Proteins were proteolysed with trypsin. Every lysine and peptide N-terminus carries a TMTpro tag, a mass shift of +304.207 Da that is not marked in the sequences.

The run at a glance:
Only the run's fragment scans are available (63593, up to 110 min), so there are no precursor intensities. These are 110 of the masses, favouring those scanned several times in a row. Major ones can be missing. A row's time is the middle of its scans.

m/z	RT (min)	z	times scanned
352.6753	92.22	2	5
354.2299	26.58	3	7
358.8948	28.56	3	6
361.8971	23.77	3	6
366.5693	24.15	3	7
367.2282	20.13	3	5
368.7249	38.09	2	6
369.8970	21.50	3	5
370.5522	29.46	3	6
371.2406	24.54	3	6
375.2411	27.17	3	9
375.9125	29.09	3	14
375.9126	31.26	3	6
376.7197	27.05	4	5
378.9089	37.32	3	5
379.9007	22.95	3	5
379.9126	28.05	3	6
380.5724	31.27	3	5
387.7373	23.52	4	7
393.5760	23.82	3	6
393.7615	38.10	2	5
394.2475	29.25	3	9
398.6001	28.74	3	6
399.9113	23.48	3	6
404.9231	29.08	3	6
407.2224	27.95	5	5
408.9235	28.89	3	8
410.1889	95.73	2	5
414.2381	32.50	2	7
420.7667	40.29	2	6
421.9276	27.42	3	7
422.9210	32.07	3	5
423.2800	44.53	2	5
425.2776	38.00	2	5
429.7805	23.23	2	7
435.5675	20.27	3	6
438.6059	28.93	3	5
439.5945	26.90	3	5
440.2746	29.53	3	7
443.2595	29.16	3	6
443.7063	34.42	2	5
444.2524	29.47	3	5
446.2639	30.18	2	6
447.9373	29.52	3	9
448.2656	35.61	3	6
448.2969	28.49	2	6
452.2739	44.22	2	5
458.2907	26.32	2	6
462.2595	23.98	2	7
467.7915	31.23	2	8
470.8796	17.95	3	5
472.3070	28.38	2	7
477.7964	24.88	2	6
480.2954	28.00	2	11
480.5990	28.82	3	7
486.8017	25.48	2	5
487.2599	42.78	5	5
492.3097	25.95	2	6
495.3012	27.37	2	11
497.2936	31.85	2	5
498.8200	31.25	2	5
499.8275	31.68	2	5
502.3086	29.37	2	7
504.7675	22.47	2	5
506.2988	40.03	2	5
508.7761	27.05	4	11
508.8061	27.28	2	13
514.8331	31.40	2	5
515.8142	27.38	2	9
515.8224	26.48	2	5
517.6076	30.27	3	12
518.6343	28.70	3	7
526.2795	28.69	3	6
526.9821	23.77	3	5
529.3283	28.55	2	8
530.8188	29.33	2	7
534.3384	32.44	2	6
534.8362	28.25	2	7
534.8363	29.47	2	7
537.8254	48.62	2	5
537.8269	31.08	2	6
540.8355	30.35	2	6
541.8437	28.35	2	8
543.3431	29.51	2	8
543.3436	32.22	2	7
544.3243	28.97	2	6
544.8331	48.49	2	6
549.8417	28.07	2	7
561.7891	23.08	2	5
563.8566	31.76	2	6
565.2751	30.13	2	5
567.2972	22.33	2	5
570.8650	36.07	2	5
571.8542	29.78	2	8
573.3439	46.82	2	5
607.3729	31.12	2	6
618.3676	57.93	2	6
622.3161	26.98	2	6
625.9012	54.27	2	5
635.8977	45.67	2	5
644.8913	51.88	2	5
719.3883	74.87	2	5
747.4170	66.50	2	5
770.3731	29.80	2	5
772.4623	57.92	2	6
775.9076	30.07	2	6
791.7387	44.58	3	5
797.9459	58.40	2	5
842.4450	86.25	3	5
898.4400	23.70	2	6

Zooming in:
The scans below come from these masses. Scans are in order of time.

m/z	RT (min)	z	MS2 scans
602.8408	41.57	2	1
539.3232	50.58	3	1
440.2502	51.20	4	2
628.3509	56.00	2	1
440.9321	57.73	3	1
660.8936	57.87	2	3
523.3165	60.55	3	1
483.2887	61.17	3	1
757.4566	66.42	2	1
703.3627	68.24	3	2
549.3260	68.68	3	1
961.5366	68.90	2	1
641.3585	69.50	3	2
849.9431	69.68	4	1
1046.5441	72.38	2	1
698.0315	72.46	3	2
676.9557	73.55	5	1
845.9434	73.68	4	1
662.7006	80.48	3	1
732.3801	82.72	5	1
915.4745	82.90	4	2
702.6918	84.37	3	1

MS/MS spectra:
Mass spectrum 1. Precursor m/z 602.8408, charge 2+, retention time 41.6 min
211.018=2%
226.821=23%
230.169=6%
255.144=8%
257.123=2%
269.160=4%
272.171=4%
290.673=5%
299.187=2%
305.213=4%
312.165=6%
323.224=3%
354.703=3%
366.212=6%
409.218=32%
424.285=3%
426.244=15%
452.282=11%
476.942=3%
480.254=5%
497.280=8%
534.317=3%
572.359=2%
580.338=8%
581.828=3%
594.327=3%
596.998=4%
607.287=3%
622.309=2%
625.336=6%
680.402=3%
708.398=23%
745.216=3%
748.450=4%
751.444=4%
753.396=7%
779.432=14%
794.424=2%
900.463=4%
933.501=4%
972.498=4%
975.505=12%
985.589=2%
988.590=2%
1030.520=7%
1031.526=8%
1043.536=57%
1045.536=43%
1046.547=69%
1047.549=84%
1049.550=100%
Rank 1: FQQAPGPR - 0.99
Matched peaks:
409.218	y4-NH3
708.398	b3
426.244	y4
779.432	b4
452.282	b1
580.338	b2
255.144	y2-NH3
497.280	y5
753.396	y7
312.165	y3-NH3
625.336	y6
480.254	y5-NH3
933.501	b6
305.213	whole tag
272.171	y2
594.327	precursor-NH3²⁺
424.285	a1
680.402	a3

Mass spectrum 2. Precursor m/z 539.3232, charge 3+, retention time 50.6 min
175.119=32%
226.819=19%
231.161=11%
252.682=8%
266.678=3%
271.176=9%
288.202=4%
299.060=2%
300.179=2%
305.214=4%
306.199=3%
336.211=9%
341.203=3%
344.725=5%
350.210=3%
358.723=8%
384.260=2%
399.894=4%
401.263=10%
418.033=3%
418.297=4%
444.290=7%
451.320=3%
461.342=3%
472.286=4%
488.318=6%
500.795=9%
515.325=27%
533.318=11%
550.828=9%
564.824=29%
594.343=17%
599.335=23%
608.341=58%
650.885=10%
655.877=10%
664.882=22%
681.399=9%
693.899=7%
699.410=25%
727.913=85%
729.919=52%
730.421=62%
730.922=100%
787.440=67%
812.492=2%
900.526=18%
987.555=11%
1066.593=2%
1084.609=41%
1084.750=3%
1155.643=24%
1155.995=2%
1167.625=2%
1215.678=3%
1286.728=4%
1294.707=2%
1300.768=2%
Rank 1: RAPSIGGGQSLIR - 0.99
Matched peaks:
787.440	y8
730.421	y7
608.341	b10²⁺
1084.609	y11
175.119	y1
564.824	b9²⁺
515.325	b2-NH3
699.410	b4-NH3
1155.643	y12
599.335	b10-H2O²⁺
664.882	b11²⁺
900.526	y9
231.161	b1²⁺
987.555	y10
533.318	precursor-H2O³⁺
655.877	b11-H2O²⁺
500.795	b8²⁺
271.176	y2-NH3
358.723	b4²⁺
488.318	y4
305.214	whole tag
288.202	y2
472.286	b7²⁺
1215.678	b10
266.678	b2²⁺
306.199	b3-H2O²⁺
350.210	b4-NH3²⁺
300.179	y5-NH3²⁺
384.260	y3-NH3
1066.593	y11-H2O
812.492	b5-NH3

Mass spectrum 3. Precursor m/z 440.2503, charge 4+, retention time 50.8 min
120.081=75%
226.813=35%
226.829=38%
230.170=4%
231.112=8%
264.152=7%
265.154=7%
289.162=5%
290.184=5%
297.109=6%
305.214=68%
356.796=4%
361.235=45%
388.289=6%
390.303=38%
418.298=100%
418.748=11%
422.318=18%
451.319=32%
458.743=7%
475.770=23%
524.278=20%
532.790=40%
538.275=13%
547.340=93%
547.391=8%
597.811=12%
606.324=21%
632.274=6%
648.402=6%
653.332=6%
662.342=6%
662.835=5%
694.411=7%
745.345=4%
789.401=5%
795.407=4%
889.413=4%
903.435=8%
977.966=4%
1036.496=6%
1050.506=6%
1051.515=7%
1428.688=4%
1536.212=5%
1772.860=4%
Rank 1: LEFNNDNRK - 0.99
Matched peaks:
418.298	b1
547.340	b2
120.081	imm(F)
305.214	whole tag
361.235	y3²⁺
532.790	y6²⁺
390.303	a1
451.319	y1
475.770	y5²⁺
606.324	y7²⁺
524.278	y6-NH3²⁺
597.811	y7-NH3²⁺
418.748	y4²⁺
694.411	b3

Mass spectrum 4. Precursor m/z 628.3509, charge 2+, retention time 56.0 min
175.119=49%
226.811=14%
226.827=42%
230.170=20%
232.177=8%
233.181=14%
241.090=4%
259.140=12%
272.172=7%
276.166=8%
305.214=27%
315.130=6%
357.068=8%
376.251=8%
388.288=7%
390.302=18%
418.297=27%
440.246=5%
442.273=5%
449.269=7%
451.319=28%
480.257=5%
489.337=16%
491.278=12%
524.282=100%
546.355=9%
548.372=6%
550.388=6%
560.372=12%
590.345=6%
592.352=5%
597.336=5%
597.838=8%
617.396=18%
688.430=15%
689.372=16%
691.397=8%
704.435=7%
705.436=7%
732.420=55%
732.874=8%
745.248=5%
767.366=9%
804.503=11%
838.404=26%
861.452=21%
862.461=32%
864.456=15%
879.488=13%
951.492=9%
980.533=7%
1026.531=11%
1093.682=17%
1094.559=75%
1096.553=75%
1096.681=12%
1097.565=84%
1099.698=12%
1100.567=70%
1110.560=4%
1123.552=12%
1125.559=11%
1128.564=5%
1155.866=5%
Rank 1: LAAGDFTTR - 0.99
Matched peaks:
524.282	y4
732.420	b5
175.119	y1
418.297	b1
305.214	whole tag
838.404	y8
390.302	a1
617.396	b4
489.337	b2
879.488	b6
560.372	b3
259.140	y2-NH3
767.366	y7
276.166	y2
980.533	b7
315.130	int. AAGD

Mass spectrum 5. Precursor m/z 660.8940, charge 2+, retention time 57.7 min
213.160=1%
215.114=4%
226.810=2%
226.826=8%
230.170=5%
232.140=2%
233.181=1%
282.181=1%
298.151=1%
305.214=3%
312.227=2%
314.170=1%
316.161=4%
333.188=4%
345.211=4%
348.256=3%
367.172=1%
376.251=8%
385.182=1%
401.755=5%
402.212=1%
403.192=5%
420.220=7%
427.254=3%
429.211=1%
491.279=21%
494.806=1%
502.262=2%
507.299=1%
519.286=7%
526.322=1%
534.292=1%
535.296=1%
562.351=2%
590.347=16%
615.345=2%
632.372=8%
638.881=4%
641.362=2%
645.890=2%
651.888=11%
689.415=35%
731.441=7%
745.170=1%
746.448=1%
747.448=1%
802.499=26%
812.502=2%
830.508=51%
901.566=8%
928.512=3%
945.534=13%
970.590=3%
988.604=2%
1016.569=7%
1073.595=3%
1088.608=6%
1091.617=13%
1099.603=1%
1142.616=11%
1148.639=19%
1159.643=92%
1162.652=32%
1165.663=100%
Rank 1: ADVVLVSTGR - 0.99
Matched peaks:
830.508	y8
689.415	b4
802.499	b5
491.279	b2
590.347	b3
945.534	y9
651.888	precursor-H2O²⁺
901.566	b6
376.251	b1
632.372	y6
731.441	y7
519.286	y5
420.220	y4
403.192	y4-NH3
333.188	y3
215.114	y2-NH3
316.161	y3-NH3
348.256	a1
427.254	int. DVVL
970.590	b7-H2O
305.214	whole tag
928.512	y9-NH3
232.140	y2
988.604	b7
615.345	y6-NH3
312.227	int. VVL
502.262	y5-NH3
812.502	y8-H2O
562.351	a3
213.160	int. VL
314.170	int. DVV
402.212	y4-H2O

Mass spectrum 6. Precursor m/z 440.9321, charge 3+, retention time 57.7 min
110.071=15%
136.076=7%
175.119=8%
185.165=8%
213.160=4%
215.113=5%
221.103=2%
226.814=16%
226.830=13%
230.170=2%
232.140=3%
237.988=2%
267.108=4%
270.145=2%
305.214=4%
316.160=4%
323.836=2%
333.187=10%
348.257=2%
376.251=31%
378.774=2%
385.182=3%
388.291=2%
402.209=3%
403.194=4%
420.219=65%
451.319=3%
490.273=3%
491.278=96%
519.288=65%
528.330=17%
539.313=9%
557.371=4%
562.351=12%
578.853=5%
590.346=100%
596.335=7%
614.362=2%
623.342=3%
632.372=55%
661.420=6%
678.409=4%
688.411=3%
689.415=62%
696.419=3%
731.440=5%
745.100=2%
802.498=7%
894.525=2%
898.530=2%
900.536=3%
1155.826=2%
Same neutral mass as scan 5, at another charge and at about the same time. The peaks in common include scan 5's b4, b5, y2, y3, y4, y5, y6 and y7.
Rank 1: ADVVLVSTGR - 0.99
Matched peaks:
590.346	b3
491.278	b2
420.219	y4
519.288	y5
689.415	b4
632.372	y6
376.251	b1
562.351	a3
333.187	y3
185.165	int. VL-CO
175.119	y1
802.498	b5
661.420	a4
215.113	y2-NH3
731.440	y7
305.214	whole tag
316.160	y3-NH3
403.194	y4-NH3
213.160	int. VL
232.140	y2
402.209	y4-H2O
348.257	a1
614.362	y6-H2O

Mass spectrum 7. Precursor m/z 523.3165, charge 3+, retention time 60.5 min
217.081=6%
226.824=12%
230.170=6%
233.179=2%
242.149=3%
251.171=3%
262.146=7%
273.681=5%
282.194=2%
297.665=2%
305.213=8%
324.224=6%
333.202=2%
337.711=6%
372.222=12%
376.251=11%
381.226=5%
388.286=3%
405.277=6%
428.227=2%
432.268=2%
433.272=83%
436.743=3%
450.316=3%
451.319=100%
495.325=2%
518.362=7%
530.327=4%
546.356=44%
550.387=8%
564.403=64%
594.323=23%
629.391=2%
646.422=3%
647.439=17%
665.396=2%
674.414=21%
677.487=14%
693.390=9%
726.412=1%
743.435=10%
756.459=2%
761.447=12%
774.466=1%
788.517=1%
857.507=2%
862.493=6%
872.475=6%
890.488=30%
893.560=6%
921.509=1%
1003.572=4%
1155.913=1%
Rank 1: AM[+15.9949]AVIDPVK - 0.99
Matched peaks:
451.319	y1
594.323	b3
647.439	y3
376.251	b1
693.390	b4
305.213	whole tag
550.387	y2
324.224	y3²⁺
530.327	b3-CH4SO
857.507	b6-CH4SO
665.396	a4
629.391	b4-CH4SO
921.509	b6
Probably mixed in: QIQSEIIK [z=3] - b2 546.356, y2 564.403, b3 674.414, y3 677.487, b4 761.447, b5 890.488, y5 893.560, b6 1003.572

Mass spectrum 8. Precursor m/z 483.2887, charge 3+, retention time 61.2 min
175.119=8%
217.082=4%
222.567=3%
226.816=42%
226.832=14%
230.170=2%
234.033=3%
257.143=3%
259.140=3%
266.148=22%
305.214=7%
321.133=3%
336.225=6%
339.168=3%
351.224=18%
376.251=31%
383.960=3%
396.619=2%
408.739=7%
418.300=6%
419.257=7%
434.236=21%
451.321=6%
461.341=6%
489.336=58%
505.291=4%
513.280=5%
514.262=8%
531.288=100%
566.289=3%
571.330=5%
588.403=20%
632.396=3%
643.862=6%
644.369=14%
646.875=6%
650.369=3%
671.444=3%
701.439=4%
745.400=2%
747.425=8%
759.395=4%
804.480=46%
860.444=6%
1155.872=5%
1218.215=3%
Rank 1: AIVTDIPGTTR - 0.90
Matched peaks:
531.288	y5
489.336	b2
804.480	b5
376.251	b1
266.148	y5²⁺
434.236	y4
588.403	b3
644.369	y6
175.119	y1
514.262	y5-NH3
305.214	whole tag
860.444	y8
461.341	a2
513.280	y5-H2O
759.395	y7
217.082	int. TD
257.143	y5-H2O²⁺
259.140	y2-NH3
671.444	b4-H2O

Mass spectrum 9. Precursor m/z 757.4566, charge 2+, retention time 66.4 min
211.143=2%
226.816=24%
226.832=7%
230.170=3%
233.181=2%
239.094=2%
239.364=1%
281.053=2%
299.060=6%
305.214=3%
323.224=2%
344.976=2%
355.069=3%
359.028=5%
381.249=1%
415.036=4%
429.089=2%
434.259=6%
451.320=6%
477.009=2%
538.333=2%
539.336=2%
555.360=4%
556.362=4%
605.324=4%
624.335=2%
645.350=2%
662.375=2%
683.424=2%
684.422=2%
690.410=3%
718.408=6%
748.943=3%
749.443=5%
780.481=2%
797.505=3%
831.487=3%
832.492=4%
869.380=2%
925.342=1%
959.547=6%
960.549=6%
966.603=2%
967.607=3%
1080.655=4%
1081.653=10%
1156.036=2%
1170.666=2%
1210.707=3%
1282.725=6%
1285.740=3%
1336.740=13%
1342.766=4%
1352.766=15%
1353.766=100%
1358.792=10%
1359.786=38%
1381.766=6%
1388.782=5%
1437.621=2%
Rank 1: ENGILQPIVAR - 0.90
Matched peaks:
960.549	b6 iso1
718.408	b4
959.547	b6
434.259	b1
749.443	precursor-NH3²⁺ iso1
605.324	b3
1080.655	y10
555.360	y5
305.214	whole tag
831.487	b5
690.410	a4
748.943	precursor-NH3²⁺
538.333	y5-NH3
683.424	y6
966.603	y9

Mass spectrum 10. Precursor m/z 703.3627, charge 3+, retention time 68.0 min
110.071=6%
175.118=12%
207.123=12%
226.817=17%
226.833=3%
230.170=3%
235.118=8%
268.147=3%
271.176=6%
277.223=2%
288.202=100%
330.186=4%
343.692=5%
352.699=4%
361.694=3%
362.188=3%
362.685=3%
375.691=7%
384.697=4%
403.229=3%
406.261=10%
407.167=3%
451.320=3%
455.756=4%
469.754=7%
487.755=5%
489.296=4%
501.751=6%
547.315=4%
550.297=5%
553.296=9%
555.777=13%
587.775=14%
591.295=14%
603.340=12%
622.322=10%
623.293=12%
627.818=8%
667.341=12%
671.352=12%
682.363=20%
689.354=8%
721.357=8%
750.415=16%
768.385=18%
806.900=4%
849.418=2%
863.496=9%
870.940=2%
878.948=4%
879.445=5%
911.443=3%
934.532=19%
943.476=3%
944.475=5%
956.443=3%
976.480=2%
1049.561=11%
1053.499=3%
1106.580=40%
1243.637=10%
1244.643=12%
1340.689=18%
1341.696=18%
Rank 1: TM[+15.9949]NTPHGDAITVFDLR - 0.99
Matched peaks:
288.202	y2
1106.580	y10
934.532	y8
1341.696	y12 iso1
768.385	b4
1340.689	y12
750.415	y6
587.775	b8²⁺
175.118	y1
1244.643	y11 iso1
603.340	b3-CH4SO
667.341	b3
207.123	int. PH-CO
623.293	b9²⁺
1049.561	y9
406.261	b1
622.322	y11²⁺
1243.637	y11
553.296	b2
863.496	y7
235.118	int. PH
721.357	b11-H2O²⁺
271.176	y2-NH3
110.071	imm(H)
501.751	b6²⁺
550.297	y4
489.296	b2-CH4SO
407.167	int. PHGD
403.229	y3

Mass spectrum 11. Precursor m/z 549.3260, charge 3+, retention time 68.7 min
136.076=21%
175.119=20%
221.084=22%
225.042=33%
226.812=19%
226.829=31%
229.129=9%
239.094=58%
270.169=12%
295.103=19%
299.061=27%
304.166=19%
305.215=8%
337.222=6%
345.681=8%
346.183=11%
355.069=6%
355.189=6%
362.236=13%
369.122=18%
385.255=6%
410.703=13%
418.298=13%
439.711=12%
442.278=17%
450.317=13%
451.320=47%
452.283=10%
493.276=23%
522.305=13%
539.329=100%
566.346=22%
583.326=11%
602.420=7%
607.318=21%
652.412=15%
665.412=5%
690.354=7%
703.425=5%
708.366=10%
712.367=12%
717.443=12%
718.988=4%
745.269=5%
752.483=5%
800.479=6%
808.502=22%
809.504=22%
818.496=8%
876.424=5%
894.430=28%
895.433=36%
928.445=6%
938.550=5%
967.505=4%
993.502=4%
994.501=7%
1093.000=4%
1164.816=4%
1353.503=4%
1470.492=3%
Rank 1: IIADTYVDK - 0.90
Matched peaks:
451.320	y1
566.346	y2
136.076	imm(Y)
418.298	b1
717.443	b4
305.215	whole tag
818.496	b5
602.420	b3
800.479	b5-H2O
665.412	y3
Probably mixed in: GMNTEGVLPGPLR [z=3] - y1 175.119, y3 385.255, y4 442.278, b2 493.276, y5 539.329, b3 607.318, y6 652.412, b4 708.366, y8 808.502, b6 894.430, b7 993.502

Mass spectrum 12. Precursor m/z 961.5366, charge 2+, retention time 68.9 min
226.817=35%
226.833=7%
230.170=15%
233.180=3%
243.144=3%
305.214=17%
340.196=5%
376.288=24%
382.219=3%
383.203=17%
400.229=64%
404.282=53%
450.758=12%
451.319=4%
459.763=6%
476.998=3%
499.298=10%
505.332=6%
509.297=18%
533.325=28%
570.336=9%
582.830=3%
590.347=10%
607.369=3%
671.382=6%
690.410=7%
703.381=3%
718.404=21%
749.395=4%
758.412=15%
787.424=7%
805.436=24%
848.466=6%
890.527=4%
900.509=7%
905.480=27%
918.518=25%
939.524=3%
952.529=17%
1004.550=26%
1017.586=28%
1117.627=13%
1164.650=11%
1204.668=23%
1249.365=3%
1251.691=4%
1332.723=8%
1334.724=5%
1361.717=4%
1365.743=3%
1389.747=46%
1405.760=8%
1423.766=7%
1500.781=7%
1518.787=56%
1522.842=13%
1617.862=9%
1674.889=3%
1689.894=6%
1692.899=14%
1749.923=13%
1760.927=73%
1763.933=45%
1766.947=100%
Rank 1: VEGQSIVFSTAVPAGR - 0.99
Matched peaks:
400.229	y4
1518.787	y15
404.282	b1
1389.747	y14
1017.586	b7
533.325	b2
905.480	y9
1004.550	y10
918.518	b6
376.288	a1
805.436	b5
1204.668	y12
718.404	b4
952.529	precursor-H2O²⁺
383.203	y4-NH3
305.214	whole tag
758.412	y8
1522.842	b12
1117.627	y11
1164.650	b8
590.347	b3
499.298	y5
570.336	y6
1332.723	y13
1405.760	b11-H2O
900.509	b6-H2O
1500.781	y15-H2O
1423.766	b11
787.424	b5-H2O
690.410	a4
671.382	y7
505.332	a2
1334.724	b10-H2O
1251.691	b9
890.527	a6
382.219	y4-H2O

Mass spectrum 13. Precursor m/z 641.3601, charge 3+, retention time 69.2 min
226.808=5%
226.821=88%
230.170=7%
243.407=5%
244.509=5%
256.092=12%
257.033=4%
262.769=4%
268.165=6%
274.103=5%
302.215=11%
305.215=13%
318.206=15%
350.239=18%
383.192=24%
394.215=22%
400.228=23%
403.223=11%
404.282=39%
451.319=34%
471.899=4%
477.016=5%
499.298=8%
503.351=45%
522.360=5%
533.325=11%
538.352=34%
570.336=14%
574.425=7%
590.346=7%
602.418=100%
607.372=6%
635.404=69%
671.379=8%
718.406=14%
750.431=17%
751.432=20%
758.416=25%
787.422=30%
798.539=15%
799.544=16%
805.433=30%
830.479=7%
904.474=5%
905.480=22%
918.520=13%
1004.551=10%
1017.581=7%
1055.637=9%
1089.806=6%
The same neutral mass as scan 12, in a different charge state and at about the same time. Shared peaks include scan 12's b7, y4, y5, y6, y7, y8, y9 and y10.
Rank 1: VEGQSIVFSTAVPAGR - 0.99
Matched peaks:
404.282	b1
805.433	b5
787.422	b5-H2O
758.416	y8
400.228	y4
905.480	y9
718.406	b4
570.336	y6
918.520	b6
305.215	whole tag
533.325	b2
1004.551	y10
499.298	y5
671.379	y7
590.346	b3
1017.581	b7
268.165	int. AVP
Probably mixed in: VVVPVADSVDPSK [z=3] - y1 451.319, b2 503.351, y2 538.352, b3 602.418, y3 635.404, y4 750.431, b5 798.539

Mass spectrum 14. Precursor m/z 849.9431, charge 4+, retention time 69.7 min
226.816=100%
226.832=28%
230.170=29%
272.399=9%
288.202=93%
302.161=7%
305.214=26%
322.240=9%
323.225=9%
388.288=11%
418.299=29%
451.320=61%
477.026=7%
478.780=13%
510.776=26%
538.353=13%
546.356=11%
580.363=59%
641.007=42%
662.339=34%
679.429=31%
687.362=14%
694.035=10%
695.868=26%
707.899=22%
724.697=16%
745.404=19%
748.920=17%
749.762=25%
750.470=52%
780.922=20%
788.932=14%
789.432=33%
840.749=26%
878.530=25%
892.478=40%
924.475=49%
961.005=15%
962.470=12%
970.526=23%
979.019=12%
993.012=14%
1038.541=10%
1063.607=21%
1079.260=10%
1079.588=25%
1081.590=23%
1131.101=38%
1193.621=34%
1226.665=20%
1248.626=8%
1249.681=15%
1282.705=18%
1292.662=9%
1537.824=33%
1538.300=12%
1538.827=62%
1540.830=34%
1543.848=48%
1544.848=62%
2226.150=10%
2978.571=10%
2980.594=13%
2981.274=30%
Rank 1: M[+15.9949]RPSLDIEQVATGEHWYGQQAVEK - 0.99
Matched peaks:
451.320	y1
580.363	y2
750.470	y4
924.475	b14²⁺
662.339	b15³⁺
679.429	y3
305.214	whole tag
695.868	b9²⁺
510.776	b6²⁺
878.530	y5
1063.607	y7
1226.665	y8
780.922	b11²⁺
745.404	b10²⁺
993.012	b15²⁺
687.362	b9-NH3²⁺

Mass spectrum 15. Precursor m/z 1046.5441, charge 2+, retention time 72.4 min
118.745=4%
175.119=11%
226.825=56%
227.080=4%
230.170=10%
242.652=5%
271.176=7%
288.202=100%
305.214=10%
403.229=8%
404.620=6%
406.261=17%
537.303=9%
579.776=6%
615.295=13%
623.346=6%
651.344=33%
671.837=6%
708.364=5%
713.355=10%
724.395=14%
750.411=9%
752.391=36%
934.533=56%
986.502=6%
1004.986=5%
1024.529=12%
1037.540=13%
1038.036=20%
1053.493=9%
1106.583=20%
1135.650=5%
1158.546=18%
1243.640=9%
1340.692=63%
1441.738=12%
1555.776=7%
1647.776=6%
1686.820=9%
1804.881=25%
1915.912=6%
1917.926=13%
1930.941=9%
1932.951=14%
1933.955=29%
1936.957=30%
Compared with scan 10, this peptide measures about 15.99 Da lighter. Recurring here: scan 10's y1, y2, y3, y6, y8, y10, y11 and y12. Moved by the same mass, divided by the ion's charge: that scan's b2 to 537.303, b3 to 651.344, b4 to 752.391, b8²⁺ to 579.776, b9²⁺ to 615.295.
Rank 1: TMNTPHGDAITVFDLR - 0.99
Matched peaks:
288.202	y2
1340.692	y12
934.533	y8
752.391	b4
651.344	b3
1804.881	b14
1038.036	precursor-NH3²⁺
1106.583	y10
1158.546	b8
406.261	b1
724.395	a4
615.295	b9²⁺
1037.540	precursor-H2O²⁺
1441.738	y13
175.119	y1
713.355	b11-H2O²⁺
305.214	whole tag
1243.640	y11
1686.820	y15
537.303	b2
750.411	y6
403.229	y3
271.176	y2-NH3
1555.776	y14
579.776	b8²⁺
671.837	b10²⁺
986.502	b6
623.346	a3

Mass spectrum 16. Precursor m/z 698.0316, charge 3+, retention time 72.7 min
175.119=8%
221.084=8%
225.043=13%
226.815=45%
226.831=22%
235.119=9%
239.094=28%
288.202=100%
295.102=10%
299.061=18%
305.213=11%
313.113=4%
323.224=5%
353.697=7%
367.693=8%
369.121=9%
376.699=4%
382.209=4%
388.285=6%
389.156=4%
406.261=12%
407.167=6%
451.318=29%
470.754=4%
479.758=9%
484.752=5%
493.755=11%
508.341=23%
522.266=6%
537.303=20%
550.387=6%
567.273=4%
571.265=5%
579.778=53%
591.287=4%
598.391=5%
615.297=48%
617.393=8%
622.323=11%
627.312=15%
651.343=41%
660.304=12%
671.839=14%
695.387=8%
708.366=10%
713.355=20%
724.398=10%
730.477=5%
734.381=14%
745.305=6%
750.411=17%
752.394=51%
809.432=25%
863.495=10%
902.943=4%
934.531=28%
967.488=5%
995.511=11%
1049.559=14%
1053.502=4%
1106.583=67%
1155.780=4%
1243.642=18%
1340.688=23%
Same neutral mass as scan 15, at another charge and at about the same time. Shared peaks include scan 15's b10²⁺, y1, y2, y6, y8, y10, y11 and y12.
Rank 1: TMNTPHGDAITVFDLR - 0.99
Matched peaks:
288.202	y2
1106.583	y10
579.778	b8²⁺
752.394	b4
615.297	b9²⁺
651.343	b3
934.531	y8
1340.688	y12
537.303	b2
713.355	b11-H2O²⁺
1243.642	y11
750.411	y6
671.839	b10²⁺
1049.559	y9
734.381	b4-H2O
406.261	b1
622.323	y11²⁺
493.755	b6²⁺
305.213	whole tag
863.495	y7
724.398	a4
235.119	int. PH
175.119	y1
522.266	b7²⁺
407.167	int. PHGD
484.752	b6-H2O²⁺
571.265	b8-NH3²⁺
902.943	b14²⁺
591.287	int. PHGDAI

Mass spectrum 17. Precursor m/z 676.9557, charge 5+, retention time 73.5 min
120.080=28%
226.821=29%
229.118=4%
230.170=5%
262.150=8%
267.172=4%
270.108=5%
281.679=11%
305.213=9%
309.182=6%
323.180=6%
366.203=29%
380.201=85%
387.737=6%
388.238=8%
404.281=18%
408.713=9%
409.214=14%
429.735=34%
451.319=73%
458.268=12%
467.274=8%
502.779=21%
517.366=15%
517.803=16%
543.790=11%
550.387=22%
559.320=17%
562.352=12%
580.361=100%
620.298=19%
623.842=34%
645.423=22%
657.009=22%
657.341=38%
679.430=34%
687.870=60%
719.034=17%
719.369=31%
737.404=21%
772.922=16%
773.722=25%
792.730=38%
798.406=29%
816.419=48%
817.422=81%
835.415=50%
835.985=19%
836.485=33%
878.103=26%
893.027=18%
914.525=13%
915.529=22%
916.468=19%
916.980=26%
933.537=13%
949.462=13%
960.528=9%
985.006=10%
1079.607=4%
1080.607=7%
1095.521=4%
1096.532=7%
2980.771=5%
Against scan 14, this peptide measures about 16.00 Da lighter. Recurring here: scan 14's y1, y2 and y3. Shifted by that mass, divided by the ion's charge: scan 14's b6²⁺ to 502.779, b9²⁺ to 687.870, b10²⁺ to 737.404, b11²⁺ to 772.922, b15²⁺ to 985.006.
Rank 1: MRPSLDIEQVATGEHWYGQQAVEK - 0.99
Matched peaks:
580.361	y2
451.319	y1
687.870	b9²⁺
657.341	b15³⁺ iso1
679.430	y3
623.842	b8²⁺
657.009	b15³⁺
502.779	b6²⁺
737.404	b10²⁺
719.034	b16³⁺
559.320	b7²⁺
772.922	b11²⁺
562.352	y2-H2O
281.679	y2-H2O²⁺
985.006	b15²⁺
305.213	whole tag
Probably mixed in: VLQEGTFMPVGATESR [z=3] - y2 262.150, b2 517.366, y6 620.298, b3 645.423, y7 719.369, y8 816.419, b7 1079.607

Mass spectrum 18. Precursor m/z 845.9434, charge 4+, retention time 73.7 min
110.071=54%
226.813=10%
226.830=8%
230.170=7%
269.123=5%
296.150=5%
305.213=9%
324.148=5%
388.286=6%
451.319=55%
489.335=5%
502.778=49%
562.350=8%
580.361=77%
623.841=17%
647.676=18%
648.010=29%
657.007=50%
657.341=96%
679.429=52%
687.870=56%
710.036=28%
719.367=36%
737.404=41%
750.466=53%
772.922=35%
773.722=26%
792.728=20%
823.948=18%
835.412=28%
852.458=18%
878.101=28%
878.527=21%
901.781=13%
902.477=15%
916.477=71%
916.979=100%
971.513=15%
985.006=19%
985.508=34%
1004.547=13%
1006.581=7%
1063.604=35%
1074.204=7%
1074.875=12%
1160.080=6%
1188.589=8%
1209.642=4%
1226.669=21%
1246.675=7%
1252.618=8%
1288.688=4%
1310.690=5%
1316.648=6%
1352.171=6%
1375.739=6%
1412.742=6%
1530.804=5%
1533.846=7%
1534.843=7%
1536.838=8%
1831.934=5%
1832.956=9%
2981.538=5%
Same neutral mass as scan 17, in a different charge state and at about the same time. Shared peaks include scan 17's b9²⁺, b10²⁺, b11²⁺, b15²⁺, b15³⁺, y1, y2 and y3.
Rank 1: MRPSLDIEQVATGEHWYGQQAVEK - 0.99
Matched peaks:
916.979	b14²⁺ iso1
657.341	b15³⁺ iso1
580.361	y2
916.477	b14²⁺
687.870	b9²⁺
451.319	y1
110.071	imm(H)
750.466	y4
679.429	y3
657.007	b15³⁺
502.778	b6²⁺
737.404	b10²⁺
1063.604	y7
772.922	b11²⁺
985.508	b15²⁺ iso1
878.527	y5
1226.669	y8
985.006	b15²⁺
623.841	b8²⁺
1004.547	b6
305.213	whole tag
562.350	y2-H2O
1006.581	y6
1246.675	b8
1412.742	y9
1831.934	b14
1209.642	y8-NH3

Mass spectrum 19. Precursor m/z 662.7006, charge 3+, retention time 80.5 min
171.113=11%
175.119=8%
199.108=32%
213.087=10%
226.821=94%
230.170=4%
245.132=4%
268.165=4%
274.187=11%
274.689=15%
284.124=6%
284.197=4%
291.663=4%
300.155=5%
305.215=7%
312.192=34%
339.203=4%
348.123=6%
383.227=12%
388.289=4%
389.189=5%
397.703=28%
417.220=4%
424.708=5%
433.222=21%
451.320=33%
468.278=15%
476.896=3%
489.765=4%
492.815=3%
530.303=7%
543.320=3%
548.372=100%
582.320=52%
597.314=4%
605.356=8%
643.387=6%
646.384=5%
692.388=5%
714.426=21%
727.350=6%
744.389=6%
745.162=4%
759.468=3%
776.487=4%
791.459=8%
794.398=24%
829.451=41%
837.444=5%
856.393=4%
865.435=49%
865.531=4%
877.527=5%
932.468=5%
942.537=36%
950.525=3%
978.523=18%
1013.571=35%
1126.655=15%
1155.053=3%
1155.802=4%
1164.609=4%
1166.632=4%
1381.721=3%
Rank 1: YNPDALMTDLPK - 0.99
Matched peaks:
548.372	y2
582.320	b2
865.435	b5
451.320	y1
794.398	b4
978.523	b6
274.689	y2²⁺
468.278	b1
305.215	whole tag
284.124	int. PDA
348.123	int. MTD
877.527	y5
300.155	int. DAL
837.444	a5
776.487	y4
950.525	a6

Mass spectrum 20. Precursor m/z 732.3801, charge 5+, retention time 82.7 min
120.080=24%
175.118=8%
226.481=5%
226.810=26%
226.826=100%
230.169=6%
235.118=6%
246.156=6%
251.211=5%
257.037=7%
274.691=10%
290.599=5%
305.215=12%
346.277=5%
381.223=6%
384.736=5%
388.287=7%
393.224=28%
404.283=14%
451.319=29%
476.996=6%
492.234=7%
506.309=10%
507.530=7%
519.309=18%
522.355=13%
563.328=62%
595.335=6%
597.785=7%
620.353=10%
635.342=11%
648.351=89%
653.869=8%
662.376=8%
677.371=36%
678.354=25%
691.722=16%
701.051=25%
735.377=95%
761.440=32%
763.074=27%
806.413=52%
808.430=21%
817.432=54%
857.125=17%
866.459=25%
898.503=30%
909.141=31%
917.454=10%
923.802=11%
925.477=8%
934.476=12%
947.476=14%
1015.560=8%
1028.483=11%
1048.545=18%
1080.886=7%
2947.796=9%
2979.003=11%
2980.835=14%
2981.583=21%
Rank 1: VDEIATDVDKTPHAWYFQQAGNGIFAR - 0.90
Matched peaks:
648.351	b3
563.328	y5
817.432	b16³⁺
677.371	y6
761.440	b4
909.141	b18³⁺
898.503	b11²⁺
393.224	y3
763.074	b15³⁺
701.051	b14³⁺
866.459	b17³⁺
120.080	imm(F)
519.309	b2
1048.545	b7
404.283	b1
305.215	whole tag
506.309	y4
620.353	a3
175.118	y1
1015.560	b13²⁺
492.234	int. PHAW
235.118	int. PH
246.156	y2

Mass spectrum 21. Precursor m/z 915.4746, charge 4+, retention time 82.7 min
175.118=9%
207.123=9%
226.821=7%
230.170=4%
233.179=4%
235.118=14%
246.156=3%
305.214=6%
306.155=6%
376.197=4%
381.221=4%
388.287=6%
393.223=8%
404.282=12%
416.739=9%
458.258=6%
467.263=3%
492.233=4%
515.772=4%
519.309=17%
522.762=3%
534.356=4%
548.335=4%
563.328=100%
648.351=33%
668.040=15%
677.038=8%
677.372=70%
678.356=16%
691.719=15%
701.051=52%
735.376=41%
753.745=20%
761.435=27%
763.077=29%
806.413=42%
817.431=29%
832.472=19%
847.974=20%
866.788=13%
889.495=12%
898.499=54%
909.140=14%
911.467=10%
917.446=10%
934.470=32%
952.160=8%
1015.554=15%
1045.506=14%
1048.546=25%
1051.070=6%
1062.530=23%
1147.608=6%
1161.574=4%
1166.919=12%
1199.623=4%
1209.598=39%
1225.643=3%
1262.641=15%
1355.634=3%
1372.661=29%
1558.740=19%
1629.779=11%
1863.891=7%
Against scan 20, this peptide measures about 1.01 Da heavier. Recurring here: scan 20's b14³⁺, b15³⁺, b16³⁺, b18³⁺, y1, y2, y3 and y5.
Rank 1: VDEIATDVDKTPHAWYFQQAGN[+0.9840]GIFAR - 0.99
Matched peaks:
563.328	y5
677.372	b13³⁺
898.499	b11²⁺
701.051	b14³⁺
806.413	y8
735.376	y7
1209.598	y11
648.351	b3
934.470	y9
817.431	b16³⁺
1372.661	y12
763.077	b15³⁺
761.435	b4
1048.546	b7
1062.530	y10
847.974	b10²⁺
1558.740	y13
832.472	b5
519.309	b2
678.356	y6
1262.641	b9
1015.554	b13²⁺
909.140	b18³⁺
235.118	int. PH
1045.506	y10-NH3
889.495	b11-H2O²⁺
404.282	b1
1629.779	y14
917.446	y9-NH3
207.123	int. PH-CO
175.118	y1
393.223	y3
1863.891	y16
1051.070	b14²⁺
1147.608	b8
305.214	whole tag
306.155	int. PHA
376.197	y3-NH3
492.233	int. PHAW
534.356	int. KT
548.335	int. DK
246.156	y2
1225.643	b16²⁺
1355.634	y12-NH3

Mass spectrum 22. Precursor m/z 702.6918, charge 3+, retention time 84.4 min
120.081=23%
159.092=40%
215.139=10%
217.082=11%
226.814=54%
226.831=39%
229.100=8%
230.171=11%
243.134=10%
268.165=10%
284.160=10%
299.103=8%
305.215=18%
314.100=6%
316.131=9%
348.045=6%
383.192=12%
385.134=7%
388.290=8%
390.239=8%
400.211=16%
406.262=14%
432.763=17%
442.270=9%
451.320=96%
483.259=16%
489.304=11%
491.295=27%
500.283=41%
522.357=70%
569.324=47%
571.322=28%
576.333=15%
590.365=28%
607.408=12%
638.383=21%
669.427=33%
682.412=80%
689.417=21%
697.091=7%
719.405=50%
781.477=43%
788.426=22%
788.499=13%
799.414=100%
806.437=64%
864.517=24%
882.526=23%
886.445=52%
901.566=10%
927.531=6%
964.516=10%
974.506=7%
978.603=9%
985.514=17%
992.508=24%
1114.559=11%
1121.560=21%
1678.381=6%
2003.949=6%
Rank 1: WVESWEVSPMAPVER - 0.99
Matched peaks:
799.414	y7
806.437	b4
886.445	y8
719.405	b3
500.283	y4
159.092	imm(W)
590.365	b2
571.322	y5
491.295	b1
992.508	b5
788.426	b4-H2O
1121.560	b6
305.215	whole tag
985.514	y9
483.259	y4-NH3
400.211	y7²⁺
1114.559	y10
964.516	a5
268.165	int. APV
284.160	int. VSP
316.131	int. SPM
974.506	b5-H2O
Probably mixed in: TYLVTLESPVADDTAEQFAK [z=4] - y1 451.320, y2 522.357, b2 569.324, y3 669.427, b3 682.412, b4 781.477, b5 882.526

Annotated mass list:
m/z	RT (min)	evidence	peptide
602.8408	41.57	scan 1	FQQAPGPR
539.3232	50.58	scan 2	RAPSIGGGQSLIR
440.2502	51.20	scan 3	LEFNNDNRK
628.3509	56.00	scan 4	LAAGDFTTR
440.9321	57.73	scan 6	ADVVLVSTGR
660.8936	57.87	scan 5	ADVVLVSTGR
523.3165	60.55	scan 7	AM[+15.9949]AVIDPVK
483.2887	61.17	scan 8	AIVTDIPGTTR
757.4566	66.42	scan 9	ENGILQPIVAR
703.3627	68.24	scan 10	TM[+15.9949]NTPHGDAITVFDLR
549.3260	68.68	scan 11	IIADTYVDK
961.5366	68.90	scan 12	VEGQSIVFSTAVPAGR
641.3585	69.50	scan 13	VEGQSIVFSTAVPAGR
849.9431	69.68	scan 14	M[+15.9949]RPSLDIEQVATGEHWYGQQAVEK
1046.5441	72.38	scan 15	TMNTPHGDAITVFDLR
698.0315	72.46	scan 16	TMNTPHGDAITVFDLR
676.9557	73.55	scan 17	MRPSLDIEQVATGEHWYGQQAVEK
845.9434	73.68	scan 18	MRPSLDIEQVATGEHWYGQQAVEK
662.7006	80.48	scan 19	YNPDALMTDLPK
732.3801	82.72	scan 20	VDEIATDVDKTPHAWYFQQAGNGIFAR
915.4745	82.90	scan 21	VDEIATDVDKTPHAWYFQQAGN[+0.9840]GIFAR
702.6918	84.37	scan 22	WVESWEVSPMAPVER